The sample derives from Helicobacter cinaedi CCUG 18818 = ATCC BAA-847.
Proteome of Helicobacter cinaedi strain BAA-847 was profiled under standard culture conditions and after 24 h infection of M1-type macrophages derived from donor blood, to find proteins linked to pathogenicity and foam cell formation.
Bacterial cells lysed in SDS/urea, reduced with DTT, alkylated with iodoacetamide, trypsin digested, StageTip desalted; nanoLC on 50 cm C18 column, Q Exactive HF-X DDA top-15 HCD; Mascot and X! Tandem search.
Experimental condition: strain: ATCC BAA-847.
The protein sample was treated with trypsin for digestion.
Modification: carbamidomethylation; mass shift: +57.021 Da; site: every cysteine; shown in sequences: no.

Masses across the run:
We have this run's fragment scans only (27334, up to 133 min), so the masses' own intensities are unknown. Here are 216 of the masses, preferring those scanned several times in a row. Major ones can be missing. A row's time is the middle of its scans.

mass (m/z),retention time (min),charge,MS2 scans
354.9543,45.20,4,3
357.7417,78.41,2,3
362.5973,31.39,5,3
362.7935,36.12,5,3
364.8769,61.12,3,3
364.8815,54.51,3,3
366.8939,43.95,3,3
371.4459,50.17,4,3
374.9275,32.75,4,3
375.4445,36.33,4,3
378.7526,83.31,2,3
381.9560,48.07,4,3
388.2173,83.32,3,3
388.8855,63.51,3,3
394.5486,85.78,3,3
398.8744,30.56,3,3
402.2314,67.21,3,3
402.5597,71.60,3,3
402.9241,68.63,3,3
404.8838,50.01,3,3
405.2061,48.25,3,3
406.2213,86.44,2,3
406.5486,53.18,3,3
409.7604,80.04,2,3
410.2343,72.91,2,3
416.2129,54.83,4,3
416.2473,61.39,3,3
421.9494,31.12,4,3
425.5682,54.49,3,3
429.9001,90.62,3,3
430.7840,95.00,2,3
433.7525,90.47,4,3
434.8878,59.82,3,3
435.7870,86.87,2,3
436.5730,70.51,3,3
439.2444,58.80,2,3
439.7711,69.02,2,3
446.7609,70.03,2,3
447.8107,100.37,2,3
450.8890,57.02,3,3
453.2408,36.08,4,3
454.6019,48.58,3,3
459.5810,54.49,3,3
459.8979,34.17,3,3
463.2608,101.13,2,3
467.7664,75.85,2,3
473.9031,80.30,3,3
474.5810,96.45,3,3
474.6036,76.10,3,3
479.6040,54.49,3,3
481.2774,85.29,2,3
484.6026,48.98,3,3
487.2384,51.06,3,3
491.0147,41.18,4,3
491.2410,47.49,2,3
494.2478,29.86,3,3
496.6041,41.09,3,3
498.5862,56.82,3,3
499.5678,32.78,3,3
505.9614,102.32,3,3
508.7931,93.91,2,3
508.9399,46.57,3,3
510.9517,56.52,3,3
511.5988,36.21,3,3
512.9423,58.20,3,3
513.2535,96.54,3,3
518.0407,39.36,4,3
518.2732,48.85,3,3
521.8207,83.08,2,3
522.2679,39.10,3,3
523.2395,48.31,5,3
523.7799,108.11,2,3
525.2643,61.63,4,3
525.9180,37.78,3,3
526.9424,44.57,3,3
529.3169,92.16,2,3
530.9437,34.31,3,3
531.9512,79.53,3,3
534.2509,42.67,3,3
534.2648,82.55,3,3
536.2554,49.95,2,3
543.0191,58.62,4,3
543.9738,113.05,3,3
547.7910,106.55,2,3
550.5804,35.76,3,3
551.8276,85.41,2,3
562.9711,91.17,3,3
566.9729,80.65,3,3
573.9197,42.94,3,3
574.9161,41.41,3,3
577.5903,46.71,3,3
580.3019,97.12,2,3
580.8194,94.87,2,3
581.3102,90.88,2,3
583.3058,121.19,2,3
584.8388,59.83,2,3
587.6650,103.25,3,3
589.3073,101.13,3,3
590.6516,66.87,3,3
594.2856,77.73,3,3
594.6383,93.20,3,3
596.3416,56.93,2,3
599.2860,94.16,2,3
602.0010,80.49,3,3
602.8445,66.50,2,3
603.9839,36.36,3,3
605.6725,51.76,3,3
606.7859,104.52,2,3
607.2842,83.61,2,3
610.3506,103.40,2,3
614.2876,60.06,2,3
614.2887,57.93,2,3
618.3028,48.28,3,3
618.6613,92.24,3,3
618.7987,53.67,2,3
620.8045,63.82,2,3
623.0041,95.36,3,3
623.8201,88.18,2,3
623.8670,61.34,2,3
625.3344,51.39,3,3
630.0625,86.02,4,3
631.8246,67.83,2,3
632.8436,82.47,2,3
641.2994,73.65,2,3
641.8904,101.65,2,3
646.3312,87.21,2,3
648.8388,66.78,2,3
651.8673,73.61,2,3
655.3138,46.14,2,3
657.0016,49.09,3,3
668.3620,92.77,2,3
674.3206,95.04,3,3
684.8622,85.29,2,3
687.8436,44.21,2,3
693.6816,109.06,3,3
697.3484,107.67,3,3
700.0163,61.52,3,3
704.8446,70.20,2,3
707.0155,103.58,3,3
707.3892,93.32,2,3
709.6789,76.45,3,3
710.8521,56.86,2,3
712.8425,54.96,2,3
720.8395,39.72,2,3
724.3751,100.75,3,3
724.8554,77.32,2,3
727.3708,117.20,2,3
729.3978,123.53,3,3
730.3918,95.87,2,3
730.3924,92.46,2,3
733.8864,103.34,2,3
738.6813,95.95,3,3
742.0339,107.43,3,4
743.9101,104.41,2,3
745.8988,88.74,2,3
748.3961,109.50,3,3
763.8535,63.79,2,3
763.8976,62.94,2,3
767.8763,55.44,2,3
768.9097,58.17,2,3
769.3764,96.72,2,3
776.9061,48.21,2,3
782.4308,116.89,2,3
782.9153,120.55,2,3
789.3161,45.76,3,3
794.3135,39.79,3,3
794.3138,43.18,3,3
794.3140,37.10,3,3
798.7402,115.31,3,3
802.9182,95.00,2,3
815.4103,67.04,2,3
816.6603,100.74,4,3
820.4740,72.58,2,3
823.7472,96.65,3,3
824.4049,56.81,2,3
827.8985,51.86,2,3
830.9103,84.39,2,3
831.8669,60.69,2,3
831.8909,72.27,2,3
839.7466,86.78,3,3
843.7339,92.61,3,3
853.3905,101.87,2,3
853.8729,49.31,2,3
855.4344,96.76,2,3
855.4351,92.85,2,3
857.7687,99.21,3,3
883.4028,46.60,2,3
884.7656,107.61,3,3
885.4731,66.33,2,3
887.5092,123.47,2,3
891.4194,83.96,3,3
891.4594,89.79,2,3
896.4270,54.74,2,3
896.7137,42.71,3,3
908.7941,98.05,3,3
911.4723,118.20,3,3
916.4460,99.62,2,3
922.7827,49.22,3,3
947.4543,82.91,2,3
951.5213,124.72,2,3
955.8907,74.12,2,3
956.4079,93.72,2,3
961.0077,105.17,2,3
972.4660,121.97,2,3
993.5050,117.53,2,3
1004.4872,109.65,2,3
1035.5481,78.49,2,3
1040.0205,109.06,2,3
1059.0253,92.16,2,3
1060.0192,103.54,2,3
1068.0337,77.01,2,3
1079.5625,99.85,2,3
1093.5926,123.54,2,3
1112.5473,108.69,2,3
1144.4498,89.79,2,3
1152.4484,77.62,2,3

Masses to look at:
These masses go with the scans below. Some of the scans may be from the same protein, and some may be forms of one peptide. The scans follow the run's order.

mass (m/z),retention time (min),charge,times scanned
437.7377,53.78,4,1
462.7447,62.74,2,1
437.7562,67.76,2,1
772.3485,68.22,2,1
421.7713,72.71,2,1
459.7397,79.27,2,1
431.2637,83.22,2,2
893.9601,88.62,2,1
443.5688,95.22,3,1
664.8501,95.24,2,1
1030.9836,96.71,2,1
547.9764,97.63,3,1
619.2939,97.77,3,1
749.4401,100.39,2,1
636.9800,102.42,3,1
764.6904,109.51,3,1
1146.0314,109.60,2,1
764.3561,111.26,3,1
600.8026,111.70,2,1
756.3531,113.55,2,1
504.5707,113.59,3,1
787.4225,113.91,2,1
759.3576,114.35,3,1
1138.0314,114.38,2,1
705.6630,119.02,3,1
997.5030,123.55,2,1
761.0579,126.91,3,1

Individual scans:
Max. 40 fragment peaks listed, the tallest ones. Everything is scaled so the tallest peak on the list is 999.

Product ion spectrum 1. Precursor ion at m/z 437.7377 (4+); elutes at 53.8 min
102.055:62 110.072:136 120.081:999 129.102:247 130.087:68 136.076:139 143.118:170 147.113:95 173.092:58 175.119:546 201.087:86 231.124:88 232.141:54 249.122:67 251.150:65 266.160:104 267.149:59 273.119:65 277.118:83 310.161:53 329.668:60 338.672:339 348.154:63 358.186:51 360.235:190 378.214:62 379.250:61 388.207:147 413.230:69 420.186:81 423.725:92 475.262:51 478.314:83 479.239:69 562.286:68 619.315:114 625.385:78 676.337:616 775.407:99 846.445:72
Matched peaks: none made
Candidate sequences: no peptide assigned

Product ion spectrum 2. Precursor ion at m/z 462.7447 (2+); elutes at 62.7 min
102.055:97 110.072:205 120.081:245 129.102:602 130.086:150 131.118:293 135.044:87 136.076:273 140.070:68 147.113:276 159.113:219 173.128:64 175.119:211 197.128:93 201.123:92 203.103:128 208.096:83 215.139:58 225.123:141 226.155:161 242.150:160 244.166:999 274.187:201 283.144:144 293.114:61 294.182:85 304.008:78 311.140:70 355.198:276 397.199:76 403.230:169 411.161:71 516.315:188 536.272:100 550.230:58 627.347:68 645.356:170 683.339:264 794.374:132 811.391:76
Matched peaks: 147.113 -> y1, 244.166 -> y2, 536.272 -> y4, 683.339 -> y5, 811.391 -> y6, 242.150 -> b2, 129.102 -> y1-H2O, 130.086 -> y1-NH3, 226.155 -> y2-H2O, 355.198 -> y3-H2O, 794.374 -> y6-NH3, 397.199 -> y6-H2O 2+, 225.123 -> b2-NH3, 283.144 -> int. FY-CO, 293.114 -> int. YE, 311.140 -> int. FY, 102.055 -> E immonium, 120.081 -> F immonium, 136.076 -> Y immonium
Candidate sequences:
1) LQFYEPK: very high, 99%

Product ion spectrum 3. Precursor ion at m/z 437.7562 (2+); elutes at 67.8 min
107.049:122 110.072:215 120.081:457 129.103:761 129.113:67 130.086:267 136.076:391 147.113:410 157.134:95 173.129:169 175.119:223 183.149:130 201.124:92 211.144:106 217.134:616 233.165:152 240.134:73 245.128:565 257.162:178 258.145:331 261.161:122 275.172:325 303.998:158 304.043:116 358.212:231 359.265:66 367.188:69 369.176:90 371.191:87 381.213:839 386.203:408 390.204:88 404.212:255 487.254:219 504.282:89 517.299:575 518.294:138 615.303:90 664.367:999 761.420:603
Matched peaks: 147.113 -> y1, 275.172 -> y2, 404.212 -> y3, 517.299 -> y4, 664.367 -> y5, 761.420 -> y6, 381.213 -> y6 2+, 211.144 -> b2, 358.212 -> b3, 129.103 -> y1-H2O, 130.086 -> y1-NH3, 257.162 -> y2-H2O, 258.145 -> y2-NH3, 386.203 -> y3-H2O, 183.149 -> a2, 217.134 -> int. PF-CO, 233.165 -> int. FI-CO, 245.128 -> int. PF, 261.161 -> int. FI, 371.191 -> int. IEQ, 390.204 -> int. FIE, 487.254 -> int. PFIE, 120.081 -> F immonium
Candidate sequences:
1) IPFIEQK: very high, 99%

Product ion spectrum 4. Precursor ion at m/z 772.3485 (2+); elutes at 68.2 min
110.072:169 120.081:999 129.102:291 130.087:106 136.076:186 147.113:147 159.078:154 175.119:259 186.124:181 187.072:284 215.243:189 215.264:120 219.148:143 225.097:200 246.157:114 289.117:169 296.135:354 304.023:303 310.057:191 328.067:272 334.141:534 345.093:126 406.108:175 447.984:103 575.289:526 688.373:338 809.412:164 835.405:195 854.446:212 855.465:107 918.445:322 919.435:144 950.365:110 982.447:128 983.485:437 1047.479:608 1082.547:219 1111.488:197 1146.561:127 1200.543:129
Matched peaks: 175.119 -> y1, 246.157 -> y2, 575.289 -> y5, 688.373 -> y6, 835.405 -> y7, 982.447 -> y8, 1111.488 -> y9, 187.072 -> b2, 334.141 -> b3, 918.445 -> y8-CH4SO, 1146.561 -> y10-CH4SO, 159.078 -> a2, 120.081 -> F immonium
Candidate sequences:
1) DAFVEM[Oxidation]M[Oxidation]LSQNAR: very high, 99%

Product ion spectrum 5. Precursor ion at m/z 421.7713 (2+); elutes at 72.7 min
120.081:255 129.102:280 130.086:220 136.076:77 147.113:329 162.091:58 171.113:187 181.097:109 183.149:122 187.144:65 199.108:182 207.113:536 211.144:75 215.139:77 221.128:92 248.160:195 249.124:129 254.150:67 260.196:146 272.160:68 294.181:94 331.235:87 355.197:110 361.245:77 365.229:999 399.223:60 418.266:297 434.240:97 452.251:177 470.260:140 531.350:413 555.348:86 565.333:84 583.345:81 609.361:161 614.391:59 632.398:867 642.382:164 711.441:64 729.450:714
Matched peaks: 147.113 -> y1, 260.196 -> y2, 331.235 -> y3, 418.266 -> y4, 531.350 -> y5, 632.398 -> y6, 729.450 -> y7, 365.229 -> y7 2+, 211.144 -> b2, 583.345 -> b6, 129.102 -> y1-H2O, 130.086 -> y1-NH3, 614.391 -> y6-H2O, 711.441 -> y7-H2O, 294.181 -> b3-H2O, 565.333 -> b6-H2O, 183.149 -> a2, 555.348 -> a6, 171.113 -> int. PT-CO, 181.097 -> int. PT-H2O, 187.144 -> int. TL-CO, 199.108 -> int. PT, 215.139 -> int. TL, 254.150 -> int. LSA-H2O, 272.160 -> int. LSA, 399.223 -> int. PTLS, 470.260 -> int. PTLSA
Candidate sequences:
1) IPTLSALK: very high, 99%

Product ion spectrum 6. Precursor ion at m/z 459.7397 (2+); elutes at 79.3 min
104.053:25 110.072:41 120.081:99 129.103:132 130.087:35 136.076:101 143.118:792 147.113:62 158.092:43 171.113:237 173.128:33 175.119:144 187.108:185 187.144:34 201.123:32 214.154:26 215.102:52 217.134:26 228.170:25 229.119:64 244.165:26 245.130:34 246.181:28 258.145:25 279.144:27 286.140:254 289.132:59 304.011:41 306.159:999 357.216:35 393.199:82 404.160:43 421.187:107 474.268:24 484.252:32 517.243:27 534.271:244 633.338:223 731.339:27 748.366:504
Matched peaks: 175.119 -> y1, 306.159 -> y2, 421.187 -> y3, 534.271 -> y4, 633.338 -> y5, 748.366 -> y6, 171.113 -> b2, 286.140 -> b3, 158.092 -> y1-NH3, 289.132 -> y2-NH3, 404.160 -> y3-NH3, 517.243 -> y4-NH3, 731.339 -> y6-NH3, 143.118 -> a2, 258.145 -> a3, 187.108 -> int. DV-CO, 201.123 -> int. LD-CO, 215.102 -> int. DV, 229.119 -> int. LD, 104.053 -> M immonium
Candidate sequences:
1) GLDVIDMR: very high, 99%

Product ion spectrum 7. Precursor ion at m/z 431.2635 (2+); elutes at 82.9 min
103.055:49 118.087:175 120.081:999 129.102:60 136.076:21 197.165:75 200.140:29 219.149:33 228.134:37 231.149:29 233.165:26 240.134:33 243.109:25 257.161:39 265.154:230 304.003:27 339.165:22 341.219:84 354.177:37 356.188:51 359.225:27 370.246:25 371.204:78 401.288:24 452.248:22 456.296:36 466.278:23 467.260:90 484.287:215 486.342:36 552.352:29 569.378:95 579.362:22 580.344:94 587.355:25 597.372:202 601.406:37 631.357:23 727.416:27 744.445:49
Matched peaks: 118.087 -> y1, 265.154 -> y2, 257.161 -> b2, 371.204 -> b3, 484.287 -> b4, 597.372 -> b5, 744.445 -> b6, 240.134 -> b2-NH3, 354.177 -> b3-NH3, 466.278 -> b4-H2O, 467.260 -> b4-NH3, 579.362 -> b5-H2O, 580.344 -> b5-NH3, 727.416 -> b6-NH3, 456.296 -> a4, 569.378 -> a5, 200.140 -> int. NL-CO, 228.134 -> int. NL, 243.109 -> int. QN, 341.219 -> int. NLL, 120.081 -> F immonium
Candidate sequences:
1) KQNLLFV: very high, 99%

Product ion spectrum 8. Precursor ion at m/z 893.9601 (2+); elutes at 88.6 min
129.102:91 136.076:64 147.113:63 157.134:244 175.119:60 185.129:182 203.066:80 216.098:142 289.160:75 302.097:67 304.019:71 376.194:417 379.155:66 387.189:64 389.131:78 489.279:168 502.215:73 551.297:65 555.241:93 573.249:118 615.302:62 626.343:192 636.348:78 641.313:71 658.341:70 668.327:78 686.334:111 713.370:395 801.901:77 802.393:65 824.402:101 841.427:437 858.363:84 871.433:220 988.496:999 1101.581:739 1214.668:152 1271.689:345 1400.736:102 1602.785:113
Matched peaks: 175.119 -> y1, 289.160 -> y3, 376.194 -> y4, 489.279 -> y5, 626.343 -> y6, 713.370 -> y7, 841.427 -> y8, 988.496 -> y9, 1101.581 -> y10, 551.297 -> y10 2+, 1214.668 -> y11, 1271.689 -> y12, 636.348 -> y12 2+, 1400.736 -> y13, 1602.785 -> y15, 801.901 -> y15 2+, 185.129 -> b2, 387.189 -> b4, 573.249 -> b6, 686.334 -> b7, 824.402 -> y8-NH3, 555.241 -> b6-H2O, 668.327 -> b7-H2O, 641.313 -> b12-NH3 2+, 157.134 -> a2, 658.341 -> a7, 203.066 -> int. SD, 216.098 -> int. QS, 302.097 -> int. DEG, 389.131 -> int. SDEG
Candidate sequences:
1) ALSDEGLLFQSHISGGR: very high, 99%

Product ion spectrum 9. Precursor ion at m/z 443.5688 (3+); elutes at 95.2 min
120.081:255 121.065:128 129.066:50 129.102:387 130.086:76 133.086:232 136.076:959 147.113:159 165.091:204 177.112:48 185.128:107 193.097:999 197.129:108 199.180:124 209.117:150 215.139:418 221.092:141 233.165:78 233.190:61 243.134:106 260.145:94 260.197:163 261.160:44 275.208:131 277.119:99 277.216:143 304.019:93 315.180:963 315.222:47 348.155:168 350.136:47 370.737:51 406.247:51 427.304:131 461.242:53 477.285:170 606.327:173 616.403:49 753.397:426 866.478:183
Matched peaks: 147.113 -> y1, 275.208 -> y2, 406.247 -> y3, 477.285 -> y4, 606.327 -> y5, 753.397 -> y6, 866.478 -> y7, 221.092 -> b2, 350.136 -> b3, 129.102 -> y1-H2O, 130.086 -> y1-NH3, 193.097 -> a2, 215.139 -> int. EI-CO, 233.165 -> int. IF-CO, 243.134 -> int. EI, 260.145 -> int. MK, 261.160 -> int. IF, 277.119 -> int. FE, 348.155 -> int. FEA, 461.242 -> int. IFEA, 120.081 -> F immonium, 136.076 -> Y immonium
Candidate sequences:
1) GYEIIFEAMKK: very high, 99%

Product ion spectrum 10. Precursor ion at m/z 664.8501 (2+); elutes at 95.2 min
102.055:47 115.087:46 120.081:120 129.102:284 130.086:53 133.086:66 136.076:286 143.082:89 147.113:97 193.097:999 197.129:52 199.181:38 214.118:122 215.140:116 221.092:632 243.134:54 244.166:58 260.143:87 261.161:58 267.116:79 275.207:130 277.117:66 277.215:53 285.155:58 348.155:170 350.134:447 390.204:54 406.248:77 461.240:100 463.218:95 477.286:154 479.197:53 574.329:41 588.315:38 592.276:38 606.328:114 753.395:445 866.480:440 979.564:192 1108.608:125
The same neutral mass as scan 9, in a different charge state and at about the same time. Recurring here: scan 9's b3, y1, y2, y3, y4, y5, y6 and y7.
Matched peaks: 147.113 -> y1, 275.207 -> y2, 406.248 -> y3, 477.286 -> y4, 606.328 -> y5, 753.395 -> y6, 866.480 -> y7, 979.564 -> y8, 1108.608 -> y9, 221.092 -> b2, 350.134 -> b3, 463.218 -> b4, 129.102 -> y1-H2O, 130.086 -> y1-NH3, 588.315 -> y5-H2O, 193.097 -> a2, 215.140 -> int. EI-CO, 243.134 -> int. EI, 260.143 -> int. MK, 261.161 -> int. IF, 277.117 -> int. FE, 348.155 -> int. FEA, 390.204 -> int. IFE, 461.240 -> int. IFEA, 479.197 -> int. FEAM, 102.055 -> E immonium, 120.081 -> F immonium, 136.076 -> Y immonium
Candidate sequences:
1) GYEIIFEAMKK: very high, 99%

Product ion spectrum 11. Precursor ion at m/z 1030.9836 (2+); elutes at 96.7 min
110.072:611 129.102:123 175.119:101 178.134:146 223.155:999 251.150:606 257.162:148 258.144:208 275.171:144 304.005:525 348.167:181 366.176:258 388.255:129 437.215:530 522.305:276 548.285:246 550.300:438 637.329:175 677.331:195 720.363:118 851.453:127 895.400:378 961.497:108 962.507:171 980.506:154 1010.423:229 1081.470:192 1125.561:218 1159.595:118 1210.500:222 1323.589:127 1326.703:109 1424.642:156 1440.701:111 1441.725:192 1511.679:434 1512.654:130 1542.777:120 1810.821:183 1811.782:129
Matched peaks: 275.171 -> y2, 388.255 -> y3, 548.285 -> y4, 677.331 -> y5, 895.400 -> y7, 1010.423 -> y8, 1081.470 -> y9, 1210.500 -> y10, 1323.589 -> y11, 1424.642 -> y12, 1511.679 -> y13, 1810.821 -> y16, 251.150 -> b2, 366.176 -> b3, 437.215 -> b4, 550.300 -> b5, 637.329 -> b6, 851.453 -> b8, 980.506 -> b9, 129.102 -> y1-H2O, 257.162 -> y2-H2O, 258.144 -> y2-NH3, 348.167 -> b3-H2O, 720.363 -> b7-H2O, 962.507 -> b9-H2O, 223.155 -> a2, 522.305 -> a5, 110.072 -> H immonium
Candidate sequences:
1) HIDAISTIEADSMECIQK: very high, 99%

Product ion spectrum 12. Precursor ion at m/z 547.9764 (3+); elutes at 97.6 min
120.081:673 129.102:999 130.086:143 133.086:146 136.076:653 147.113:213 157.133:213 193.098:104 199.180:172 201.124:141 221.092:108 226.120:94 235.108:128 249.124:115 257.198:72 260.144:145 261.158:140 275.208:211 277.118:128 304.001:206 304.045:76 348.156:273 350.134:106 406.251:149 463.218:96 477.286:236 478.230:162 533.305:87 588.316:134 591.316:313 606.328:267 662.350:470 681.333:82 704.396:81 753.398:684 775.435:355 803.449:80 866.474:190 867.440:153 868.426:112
Matched peaks: 147.113 -> y1, 275.208 -> y2, 406.251 -> y3, 477.286 -> y4, 606.328 -> y5, 753.398 -> y6, 866.474 -> y7, 533.305 -> b5, 662.350 -> b6, 775.435 -> b7, 129.102 -> y1-H2O, 130.086 -> y1-NH3, 257.198 -> y2-H2O, 588.316 -> y5-H2O, 157.133 -> a2, 193.098 -> int. GY-CO, 221.092 -> int. GY, 249.124 -> int. FE-CO, 260.144 -> int. MK, 261.158 -> int. IF, 277.118 -> int. FE, 348.156 -> int. FEA, 350.134 -> int. GYE, 463.218 -> int. GYEI, 478.230 -> int. KGYE, 120.081 -> F immonium, 136.076 -> Y immonium
Candidate sequences:
1) ALKGYEIIFEAMKK picked at isotope +1: very high, 99%

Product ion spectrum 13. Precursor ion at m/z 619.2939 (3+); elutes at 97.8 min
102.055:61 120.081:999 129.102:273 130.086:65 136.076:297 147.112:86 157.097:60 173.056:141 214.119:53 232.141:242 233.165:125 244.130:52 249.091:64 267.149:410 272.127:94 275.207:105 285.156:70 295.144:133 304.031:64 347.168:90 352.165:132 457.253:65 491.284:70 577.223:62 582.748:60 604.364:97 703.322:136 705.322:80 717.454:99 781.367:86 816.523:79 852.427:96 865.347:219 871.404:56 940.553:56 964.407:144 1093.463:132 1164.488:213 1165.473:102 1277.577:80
Matched peaks: 232.141 -> y2, 347.168 -> y3, 577.223 -> y5, 705.322 -> y6, 865.347 -> y7, 964.407 -> y8, 1093.463 -> y9, 1164.488 -> y10, 582.748 -> y10 2+, 1277.577 -> y11, 703.322 -> y13 2+, 781.367 -> y15 2+, 295.144 -> b2, 352.165 -> b3, 267.149 -> a2, 129.102 -> int. GV-CO, 157.097 -> int. GV, 173.056 -> int. DG, 214.119 -> int. GVG, 244.130 -> int. KD, 285.156 -> int. GVGA, 102.055 -> E immonium, 120.081 -> F immonium
Candidate sequences:
1) FFGVGALAEVCKDDDGR: very high, 99%

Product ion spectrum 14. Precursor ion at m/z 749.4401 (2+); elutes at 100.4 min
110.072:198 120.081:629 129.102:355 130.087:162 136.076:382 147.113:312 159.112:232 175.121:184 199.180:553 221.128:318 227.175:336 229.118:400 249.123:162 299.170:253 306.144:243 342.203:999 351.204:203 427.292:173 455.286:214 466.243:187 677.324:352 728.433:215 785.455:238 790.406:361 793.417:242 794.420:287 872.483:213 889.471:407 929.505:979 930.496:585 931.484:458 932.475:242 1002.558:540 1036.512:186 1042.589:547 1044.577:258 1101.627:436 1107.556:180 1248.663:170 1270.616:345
Matched peaks: 147.113 -> y1, 728.433 -> y7, 785.455 -> y8, 872.483 -> y9, 929.505 -> y10, 1042.589 -> y11, 229.118 -> b2, 342.203 -> b3, 455.286 -> b4, 129.102 -> y1-H2O, 130.087 -> y1-NH3, 427.292 -> a4
Candidate sequences:
1) LDIIIGSGPAAQTLK picked at isotope +1: very high, 99%

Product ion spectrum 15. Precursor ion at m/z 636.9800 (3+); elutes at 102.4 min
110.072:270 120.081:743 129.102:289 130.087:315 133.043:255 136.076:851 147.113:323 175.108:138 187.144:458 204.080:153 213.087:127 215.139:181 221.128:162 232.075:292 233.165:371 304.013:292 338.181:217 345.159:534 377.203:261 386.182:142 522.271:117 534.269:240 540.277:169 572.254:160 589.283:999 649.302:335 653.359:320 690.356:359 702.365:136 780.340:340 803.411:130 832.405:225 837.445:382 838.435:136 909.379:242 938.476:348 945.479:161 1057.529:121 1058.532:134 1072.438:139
Matched peaks: 147.113 -> y1, 534.269 -> y4, 649.302 -> y5, 780.340 -> y6, 909.379 -> y7, 1072.438 -> y8, 572.254 -> y9 2+, 540.277 -> b5, 653.359 -> b6, 129.102 -> y1-H2O, 130.087 -> y1-NH3, 522.271 -> b5-H2O, 175.108 -> a2, 338.181 -> int. LSH, 110.072 -> H immonium, 133.043 -> C(cam) immonium, 136.076 -> Y immonium
Candidate sequences:
1) TTLSHIIAYEMDCNIK: very high, 98%

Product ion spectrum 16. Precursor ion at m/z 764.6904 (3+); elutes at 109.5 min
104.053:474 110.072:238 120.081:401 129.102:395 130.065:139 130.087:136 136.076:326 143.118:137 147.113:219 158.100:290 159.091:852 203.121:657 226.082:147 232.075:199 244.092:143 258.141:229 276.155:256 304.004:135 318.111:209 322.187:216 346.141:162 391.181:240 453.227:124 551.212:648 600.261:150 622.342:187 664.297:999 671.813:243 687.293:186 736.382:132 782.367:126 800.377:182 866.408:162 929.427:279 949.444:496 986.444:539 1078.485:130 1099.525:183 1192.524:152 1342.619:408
Matched peaks: 147.113 -> y1, 276.155 -> y2, 391.181 -> y3, 551.212 -> y4, 664.297 -> y5, 949.444 -> y7, 1078.485 -> y8, 1192.524 -> y9, 322.187 -> b3, 453.227 -> b4, 600.261 -> b5, 687.293 -> b6, 800.377 -> b7, 929.427 -> b8, 986.444 -> b9, 1099.525 -> b10, 1342.619 -> b12, 671.813 -> b12 2+, 129.102 -> y1-H2O, 130.087 -> y1-NH3, 258.141 -> y2-H2O, 736.382 -> b7-CH4SO, 782.367 -> b7-H2O, 226.082 -> int. NE-H2O, 244.092 -> int. NE, 104.053 -> M immonium, 110.072 -> H immonium, 159.091 -> W immonium
Candidate sequences:
1) IAHMM[Oxidation]SLEGLNEWVLCDEK picked at isotope +1: high, 95%
2) IAHM[Oxidation]MSLEGLNEWVLCDEK picked at isotope +1: very low, 5%
The fragments leave the site open.

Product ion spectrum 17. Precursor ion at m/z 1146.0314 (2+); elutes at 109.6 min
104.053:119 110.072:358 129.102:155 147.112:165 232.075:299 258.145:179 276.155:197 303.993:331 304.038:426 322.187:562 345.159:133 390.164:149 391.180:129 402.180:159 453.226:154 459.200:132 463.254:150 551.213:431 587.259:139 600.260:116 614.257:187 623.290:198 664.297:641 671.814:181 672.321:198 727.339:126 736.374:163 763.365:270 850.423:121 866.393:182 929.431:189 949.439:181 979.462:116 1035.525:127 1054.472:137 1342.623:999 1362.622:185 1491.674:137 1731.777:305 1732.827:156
Matched peaks: 147.112 -> y1, 276.155 -> y2, 391.180 -> y3, 551.213 -> y4, 664.297 -> y5, 763.365 -> y6, 949.439 -> y7, 1362.622 -> y11, 1491.674 -> y12, 322.187 -> b3, 453.226 -> b4, 600.260 -> b5, 929.431 -> b8, 1342.623 -> b12, 671.814 -> b12 2+, 129.102 -> y1-H2O, 258.145 -> y2-H2O, 1035.525 -> b10-CH4SO, 104.053 -> M immonium, 110.072 -> H immonium, 672.321 -> b12 2+ isotope
Candidate sequences:
1) IAHMM[Oxidation]SLEGLNEWVLCDEK: very high, 98%

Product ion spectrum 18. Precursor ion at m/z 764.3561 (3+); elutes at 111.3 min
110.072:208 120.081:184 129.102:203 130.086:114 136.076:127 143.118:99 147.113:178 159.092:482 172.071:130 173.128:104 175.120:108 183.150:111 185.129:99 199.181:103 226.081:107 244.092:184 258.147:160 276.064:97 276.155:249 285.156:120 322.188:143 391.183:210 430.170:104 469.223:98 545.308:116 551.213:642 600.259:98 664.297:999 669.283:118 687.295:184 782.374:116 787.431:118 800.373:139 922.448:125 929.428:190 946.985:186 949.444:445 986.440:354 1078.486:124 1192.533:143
Same neutral mass as scan 17, in a different charge state, but 2 min later. A modification may sit on another residue here, which would move the fragments between the two sites. Recurring here: scan 17's b5, b8, y1, y2, y3, y4, y5 and y7.
Matched peaks: 147.113 -> y1, 276.155 -> y2, 391.183 -> y3, 551.213 -> y4, 664.297 -> y5, 949.444 -> y7, 1078.486 -> y8, 1192.533 -> y9, 185.129 -> b2, 322.188 -> b3, 469.223 -> b4, 600.259 -> b5, 687.295 -> b6, 800.373 -> b7, 929.428 -> b8, 986.440 -> b9, 129.102 -> y1-H2O, 130.086 -> y1-NH3, 258.147 -> y2-H2O, 669.283 -> b6-H2O, 782.374 -> b7-H2O, 922.448 -> b9-CH4SO, 226.081 -> int. NE-H2O, 244.092 -> int. NE, 276.064 -> int. CD, 285.156 -> int. GLN, 430.170 -> int. NEW, 110.072 -> H immonium, 159.092 -> W immonium
Candidate sequences:
1) IAHM[Oxidation]MSLEGLNEWVLCDEK: high, 95%
2) IAHMM[Oxidation]SLEGLNEWVLCDEK: very low, 5%
The fragments leave the site open.

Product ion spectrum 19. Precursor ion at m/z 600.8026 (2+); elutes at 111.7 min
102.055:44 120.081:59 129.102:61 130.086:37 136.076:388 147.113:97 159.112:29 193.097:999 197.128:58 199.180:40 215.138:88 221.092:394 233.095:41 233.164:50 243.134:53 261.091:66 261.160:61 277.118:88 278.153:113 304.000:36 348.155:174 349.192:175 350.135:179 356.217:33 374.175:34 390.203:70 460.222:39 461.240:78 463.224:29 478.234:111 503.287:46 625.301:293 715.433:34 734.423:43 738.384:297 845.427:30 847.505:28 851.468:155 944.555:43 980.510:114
Against scan 9, the neutral mass is about 128.09 Da lighter. The peaks in common include that scan's b2, b3 and y1. Moved by the same mass: that scan's y3 to 278.153 (y2 here), y4 to 349.192 (y3 here), y5 to 478.234 (y4 here), y6 to 625.301 (y5 here), y7 to 738.384 (y6 here).
Matched peaks: 147.113 -> y1, 278.153 -> y2, 349.192 -> y3, 478.234 -> y4, 625.301 -> y5, 738.384 -> y6, 851.468 -> y7, 980.510 -> y8, 221.092 -> b2, 350.135 -> b3, 463.224 -> b4, 129.102 -> y1-H2O, 130.086 -> y1-NH3, 460.222 -> y4-H2O, 193.097 -> a2, 215.138 -> int. EI-CO, 233.164 -> int. IF-CO, 243.134 -> int. EI, 261.160 -> int. IF, 277.118 -> int. FE, 348.155 -> int. FEA, 356.217 -> int. EII, 390.203 -> int. IFE, 461.240 -> int. IFEA, 503.287 -> int. EIIF, 102.055 -> E immonium, 120.081 -> F immonium, 136.076 -> Y immonium
Candidate sequences:
1) GYEIIFEAMK: very high, 99%

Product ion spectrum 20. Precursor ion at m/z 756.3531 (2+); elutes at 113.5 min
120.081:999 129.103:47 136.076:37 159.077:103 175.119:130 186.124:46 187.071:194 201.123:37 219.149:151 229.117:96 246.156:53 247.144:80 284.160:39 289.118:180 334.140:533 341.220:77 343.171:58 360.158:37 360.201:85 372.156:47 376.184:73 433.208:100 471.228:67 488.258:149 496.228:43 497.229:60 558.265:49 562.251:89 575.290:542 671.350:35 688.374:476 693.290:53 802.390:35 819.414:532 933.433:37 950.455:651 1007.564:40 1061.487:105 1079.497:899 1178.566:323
Against scan 4, this peptide measures about 31.99 Da lighter. Shared peaks include scan 4's b2, b3, y1, y2, y5 and y6. Shifted by that mass: scan 4's y8 to 950.455, y9 to 1079.497.
Matched peaks: 175.119 -> y1, 246.156 -> y2, 360.201 -> y3, 488.258 -> y4, 575.290 -> y5, 688.374 -> y6, 819.414 -> y7, 950.455 -> y8, 1079.497 -> y9, 1178.566 -> y10, 187.071 -> b2, 334.140 -> b3, 433.208 -> b4, 562.251 -> b5, 693.290 -> b6, 343.171 -> y3-NH3, 471.228 -> y4-NH3, 558.265 -> y5-NH3, 671.350 -> y6-NH3, 802.390 -> y7-NH3, 933.433 -> y8-NH3, 1061.487 -> y9-H2O, 159.077 -> a2, 201.123 -> int. LS, 219.149 -> int. FV-CO, 229.117 -> int. VE, 247.144 -> int. FV, 360.158 -> int. VEM, 376.184 -> int. FVE, 120.081 -> F immonium
Candidate sequences:
1) DAFVEMMLSQNAR: very high, 99%

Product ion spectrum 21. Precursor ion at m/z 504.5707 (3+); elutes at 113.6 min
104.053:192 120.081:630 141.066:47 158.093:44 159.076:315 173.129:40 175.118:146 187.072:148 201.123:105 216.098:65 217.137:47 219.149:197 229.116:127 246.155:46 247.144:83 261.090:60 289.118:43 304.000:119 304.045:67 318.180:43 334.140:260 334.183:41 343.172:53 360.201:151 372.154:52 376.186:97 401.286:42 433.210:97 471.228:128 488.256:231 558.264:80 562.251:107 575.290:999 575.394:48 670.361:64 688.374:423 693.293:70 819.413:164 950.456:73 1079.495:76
Same neutral mass as scan 20, in a different charge state and at about the same time. Recurring here: that scan's y2, y3, y4, y5, y6, y7, y8 and y9.
Matched peaks: 175.118 -> y1, 246.155 -> y2, 360.201 -> y3, 488.256 -> y4, 575.290 -> y5, 688.374 -> y6, 819.413 -> y7, 950.456 -> y8, 1079.495 -> y9, 187.072 -> b2, 334.140 -> b3, 433.210 -> b4, 562.251 -> b5, 693.293 -> b6, 158.093 -> y1-NH3, 343.172 -> y3-NH3, 471.228 -> y4-NH3, 558.264 -> y5-NH3, 670.361 -> y6-H2O, 159.076 -> a2, 173.129 -> int. LS-CO, 201.123 -> int. LS, 216.098 -> int. SQ, 219.149 -> int. FV-CO, 229.116 -> int. VE, 247.144 -> int. FV, 261.090 -> int. EM, 318.180 -> int. AFV, 376.186 -> int. FVE, 104.053 -> M immonium, 120.081 -> F immonium
Candidate sequences:
1) DAFVEMMLSQNAR: very high, 99%

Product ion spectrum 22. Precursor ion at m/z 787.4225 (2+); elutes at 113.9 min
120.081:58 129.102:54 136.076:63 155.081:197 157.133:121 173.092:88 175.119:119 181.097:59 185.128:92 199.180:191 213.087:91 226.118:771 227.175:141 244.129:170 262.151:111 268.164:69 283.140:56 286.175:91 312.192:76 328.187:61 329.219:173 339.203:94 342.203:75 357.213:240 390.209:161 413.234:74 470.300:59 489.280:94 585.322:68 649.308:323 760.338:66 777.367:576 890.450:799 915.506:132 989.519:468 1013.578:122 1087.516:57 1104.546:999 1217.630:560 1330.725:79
Matched peaks: 175.119 -> y1, 262.151 -> y2, 390.209 -> y3, 489.280 -> y4, 649.308 -> y5, 777.367 -> y6, 890.450 -> y7, 989.519 -> y8, 1104.546 -> y9, 1217.630 -> y10, 1330.725 -> y11, 173.092 -> b2, 244.129 -> b3, 357.213 -> b4, 470.300 -> b5, 585.322 -> b6, 760.338 -> y6-NH3, 1087.516 -> y9-NH3, 155.081 -> b2-H2O, 226.118 -> b3-H2O, 339.203 -> b4-H2O, 329.219 -> a4, 157.133 -> int. AL-CO, 185.128 -> int. AL, 199.180 -> int. LL-CO, 227.175 -> int. LL, 268.164 -> int. TAL-H2O, 286.175 -> int. TAL, 328.187 -> int. LDV, 342.203 -> int. LLD
Candidate sequences:
1) ATALLDVLQCVQSR: very high, 99%

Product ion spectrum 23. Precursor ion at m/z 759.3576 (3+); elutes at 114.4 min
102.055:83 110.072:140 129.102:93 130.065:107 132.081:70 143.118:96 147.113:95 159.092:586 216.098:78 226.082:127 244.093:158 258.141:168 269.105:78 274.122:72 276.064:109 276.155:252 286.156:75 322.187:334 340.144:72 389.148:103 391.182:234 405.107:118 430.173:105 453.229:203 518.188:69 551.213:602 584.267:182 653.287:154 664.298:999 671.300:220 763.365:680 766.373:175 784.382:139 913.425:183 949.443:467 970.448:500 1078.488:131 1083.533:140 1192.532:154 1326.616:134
Matched peaks: 147.113 -> y1, 276.155 -> y2, 391.182 -> y3, 551.213 -> y4, 664.298 -> y5, 763.365 -> y6, 949.443 -> y7, 1078.488 -> y8, 1192.532 -> y9, 322.187 -> b3, 453.229 -> b4, 584.267 -> b5, 671.300 -> b6, 784.382 -> b7, 913.425 -> b8, 970.448 -> b9, 1083.533 -> b10, 1326.616 -> b12, 129.102 -> y1-H2O, 653.287 -> b6-H2O, 766.373 -> b7-H2O, 216.098 -> int. NE-CO, 226.082 -> int. NE-H2O, 244.093 -> int. NE, 269.105 -> int. HM, 274.122 -> int. LC, 276.064 -> int. CD, 286.156 -> int. WV, 340.144 -> int. AHM, 389.148 -> int. LCD, 405.107 -> int. CDE, 430.173 -> int. NEW, 518.188 -> int. LCDE, 102.055 -> E immonium, 110.072 -> H immonium, 159.092 -> W immonium
Candidate sequences:
1) IAHMMSLEGLNEWVLCDEK picked at isotope +1: very high, 99%

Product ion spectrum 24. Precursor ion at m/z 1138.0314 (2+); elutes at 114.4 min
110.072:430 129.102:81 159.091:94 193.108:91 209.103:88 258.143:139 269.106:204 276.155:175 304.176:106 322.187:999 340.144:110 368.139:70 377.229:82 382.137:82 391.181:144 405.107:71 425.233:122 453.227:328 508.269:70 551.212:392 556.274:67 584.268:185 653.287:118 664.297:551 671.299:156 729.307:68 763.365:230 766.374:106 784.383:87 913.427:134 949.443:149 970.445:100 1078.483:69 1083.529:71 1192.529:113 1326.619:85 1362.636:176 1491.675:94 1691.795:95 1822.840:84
Against scan 18, this peptide measures about 16.00 Da lighter. Recurring here: scan 18's b3, y2, y3, y4, y5, y7, y8 and y9. Shifted by that mass: scan 18's b4 to 453.227, b5 to 584.268, b6 to 671.299, b7 to 784.383, b8 to 913.427.
Matched peaks: 276.155 -> y2, 391.181 -> y3, 551.212 -> y4, 664.297 -> y5, 763.365 -> y6, 949.443 -> y7, 1078.483 -> y8, 1192.529 -> y9, 1362.636 -> y11, 1491.675 -> y12, 1691.795 -> y14, 1822.840 -> y15, 322.187 -> b3, 453.227 -> b4, 584.268 -> b5, 671.299 -> b6, 784.383 -> b7, 913.427 -> b8, 970.445 -> b9, 1083.529 -> b10, 1326.619 -> b12, 129.102 -> y1-H2O, 258.143 -> y2-H2O, 304.176 -> b3-H2O, 653.287 -> b6-H2O, 766.374 -> b7-H2O, 425.233 -> a4, 556.274 -> a5, 209.103 -> int. AH, 269.106 -> int. HM, 340.144 -> int. AHM, 405.107 -> int. CDE, 110.072 -> H immonium, 159.091 -> W immonium
Candidate sequences:
1) IAHMMSLEGLNEWVLCDEK: very high, 99%

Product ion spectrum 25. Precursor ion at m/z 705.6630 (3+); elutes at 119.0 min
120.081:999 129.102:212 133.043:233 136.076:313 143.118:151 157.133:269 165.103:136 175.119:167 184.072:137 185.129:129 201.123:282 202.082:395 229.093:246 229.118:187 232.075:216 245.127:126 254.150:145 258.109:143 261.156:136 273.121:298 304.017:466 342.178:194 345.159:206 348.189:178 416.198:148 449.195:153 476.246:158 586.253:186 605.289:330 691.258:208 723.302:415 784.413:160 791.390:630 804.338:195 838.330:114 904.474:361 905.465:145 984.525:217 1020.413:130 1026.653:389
Matched peaks: 261.156 -> y2, 348.189 -> y3, 476.246 -> y4, 605.289 -> y5, 791.390 -> y7, 904.474 -> y8, 232.075 -> b2, 345.159 -> b3, 416.198 -> b4, 691.258 -> b6, 804.338 -> b7, 129.102 -> y1-H2O, 120.081 -> F immonium, 133.043 -> C(cam) immonium
Candidate sequences:
1) ACLACDIFCVLSVEQSNK picked at isotope +1: very high, 99%

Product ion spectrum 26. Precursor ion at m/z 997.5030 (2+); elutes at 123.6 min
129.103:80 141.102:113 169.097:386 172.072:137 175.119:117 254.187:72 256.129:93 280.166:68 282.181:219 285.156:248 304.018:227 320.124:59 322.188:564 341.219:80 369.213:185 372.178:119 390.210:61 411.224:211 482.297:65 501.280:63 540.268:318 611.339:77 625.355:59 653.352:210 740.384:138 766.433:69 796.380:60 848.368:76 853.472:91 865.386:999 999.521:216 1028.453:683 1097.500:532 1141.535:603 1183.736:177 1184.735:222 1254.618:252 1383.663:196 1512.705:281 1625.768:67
Matched peaks: 175.119 -> y1, 322.188 -> y2, 865.386 -> y7, 1028.453 -> y8, 1141.535 -> y9, 1254.618 -> y10, 1383.663 -> y11, 1512.705 -> y12, 369.213 -> b4, 482.297 -> b5, 611.339 -> b6, 740.384 -> b7, 853.472 -> b8, 848.368 -> y7-NH3, 280.166 -> b3-H2O, 341.219 -> a4, 141.102 -> int. PA-CO, 169.097 -> int. PA, 256.129 -> int. SPA, 282.181 -> int. PAI, 372.178 -> int. IEE, 411.224 -> int. PAIE, 540.268 -> int. PAIEE, 653.352 -> int. PAIEEI
Candidate sequences:
1) LSPAIEEILYPAMEDFR: very high, 99%

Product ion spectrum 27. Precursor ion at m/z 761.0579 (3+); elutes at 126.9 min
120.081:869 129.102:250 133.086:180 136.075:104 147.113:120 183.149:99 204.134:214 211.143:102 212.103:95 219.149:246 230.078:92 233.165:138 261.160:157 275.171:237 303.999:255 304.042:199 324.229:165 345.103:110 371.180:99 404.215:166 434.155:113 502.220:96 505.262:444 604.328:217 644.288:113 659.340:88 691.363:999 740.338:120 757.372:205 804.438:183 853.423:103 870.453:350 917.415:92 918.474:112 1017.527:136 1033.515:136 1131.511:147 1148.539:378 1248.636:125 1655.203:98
Matched peaks: none made
Candidate sequences: none found

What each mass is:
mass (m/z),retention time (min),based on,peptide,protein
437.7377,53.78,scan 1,unknown,-
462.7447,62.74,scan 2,LQFYEPK,ruvB
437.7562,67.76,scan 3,IPFIEQK,ruvB
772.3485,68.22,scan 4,DAFVEM[Oxidation]M[Oxidation]LSQNAR,Phosphate ABC transporter substrate-binding protein (A0AAI8QGH7)
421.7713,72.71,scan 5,IPTLSALK,hrcA
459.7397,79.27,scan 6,GLDVIDMR,hrcA
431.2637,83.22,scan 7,KQNLLFV,Phosphate ABC transporter substrate-binding protein (A0AAI8QGH7)
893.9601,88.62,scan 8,ALSDEGLLFQSHISGGR,hrcA
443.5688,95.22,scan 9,GYEIIFEAMKK,Phosphate ABC transporter substrate-binding protein (A0AAI8QGH7)
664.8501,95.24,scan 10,GYEIIFEAMKK,Phosphate ABC transporter substrate-binding protein (A0AAI8QGH7)
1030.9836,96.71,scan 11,HIDAISTIEADSMECIQK,hrcA
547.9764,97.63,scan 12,ALKGYEIIFEAMKK picked at isotope +1,Phosphate ABC transporter substrate-binding protein (A0AAI8QGH7)
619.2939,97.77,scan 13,FFGVGALAEVCKDDDGR,hrcA
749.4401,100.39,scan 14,LDIIIGSGPAAQTLK picked at isotope +1,ruvB
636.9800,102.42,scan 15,TTLSHIIAYEMDCNIK,ruvB
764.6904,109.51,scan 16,IAHMM[Oxidation]SLEGLNEWVLCDEK picked at isotope +1 (site uncertain),Phosphate ABC transporter substrate-binding protein (A0AAI8QGH7)
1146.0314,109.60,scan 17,IAHMM[Oxidation]SLEGLNEWVLCDEK,Phosphate ABC transporter substrate-binding protein (A0AAI8QGH7)
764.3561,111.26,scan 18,IAHM[Oxidation]MSLEGLNEWVLCDEK (site uncertain),Phosphate ABC transporter substrate-binding protein (A0AAI8QGH7)
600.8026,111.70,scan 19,GYEIIFEAMK,Phosphate ABC transporter substrate-binding protein (A0AAI8QGH7)
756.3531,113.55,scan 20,DAFVEMMLSQNAR,Phosphate ABC transporter substrate-binding protein (A0AAI8QGH7)
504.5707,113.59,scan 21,DAFVEMMLSQNAR,Phosphate ABC transporter substrate-binding protein (A0AAI8QGH7)
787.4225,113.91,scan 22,ATALLDVLQCVQSR,hrcA
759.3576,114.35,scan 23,IAHMMSLEGLNEWVLCDEK picked at isotope +1,Phosphate ABC transporter substrate-binding protein (A0AAI8QGH7)
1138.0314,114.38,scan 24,IAHMMSLEGLNEWVLCDEK,Phosphate ABC transporter substrate-binding protein (A0AAI8QGH7)
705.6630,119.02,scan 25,ACLACDIFCVLSVEQSNK picked at isotope +1,hrcA
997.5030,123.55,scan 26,LSPAIEEILYPAMEDFR,ruvB
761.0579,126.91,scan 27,unknown,-

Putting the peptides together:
- Scans 2, 3, 14, 15 and 26: 5 peptides of Holliday junction branch migration complex subunit RuvB (ruvB, A0AAI8QHR1). These scans cover residues 80-95, 129-160, 192-198 and 341-347 of its 350 residues.
- Scans 4, 7, 9, 10, 12, 16, 17, 18, 19, 20, 21, 23 and 24: 6 peptides of Phosphate ABC transporter substrate-binding protein (HCBAA847_0507, A0AAI8QGH7). These scans cover residues 229-241 and 247-285 of its 285 residues.
- Scans 5, 6, 8, 11, 13, 22 and 25: 7 peptides of Heat-inducible transcription repressor (hrcA, A0AAI8MLD8). These scans cover residues 47-71, 77-112, 149-156, 164-177 and 181-197 of its 267 residues.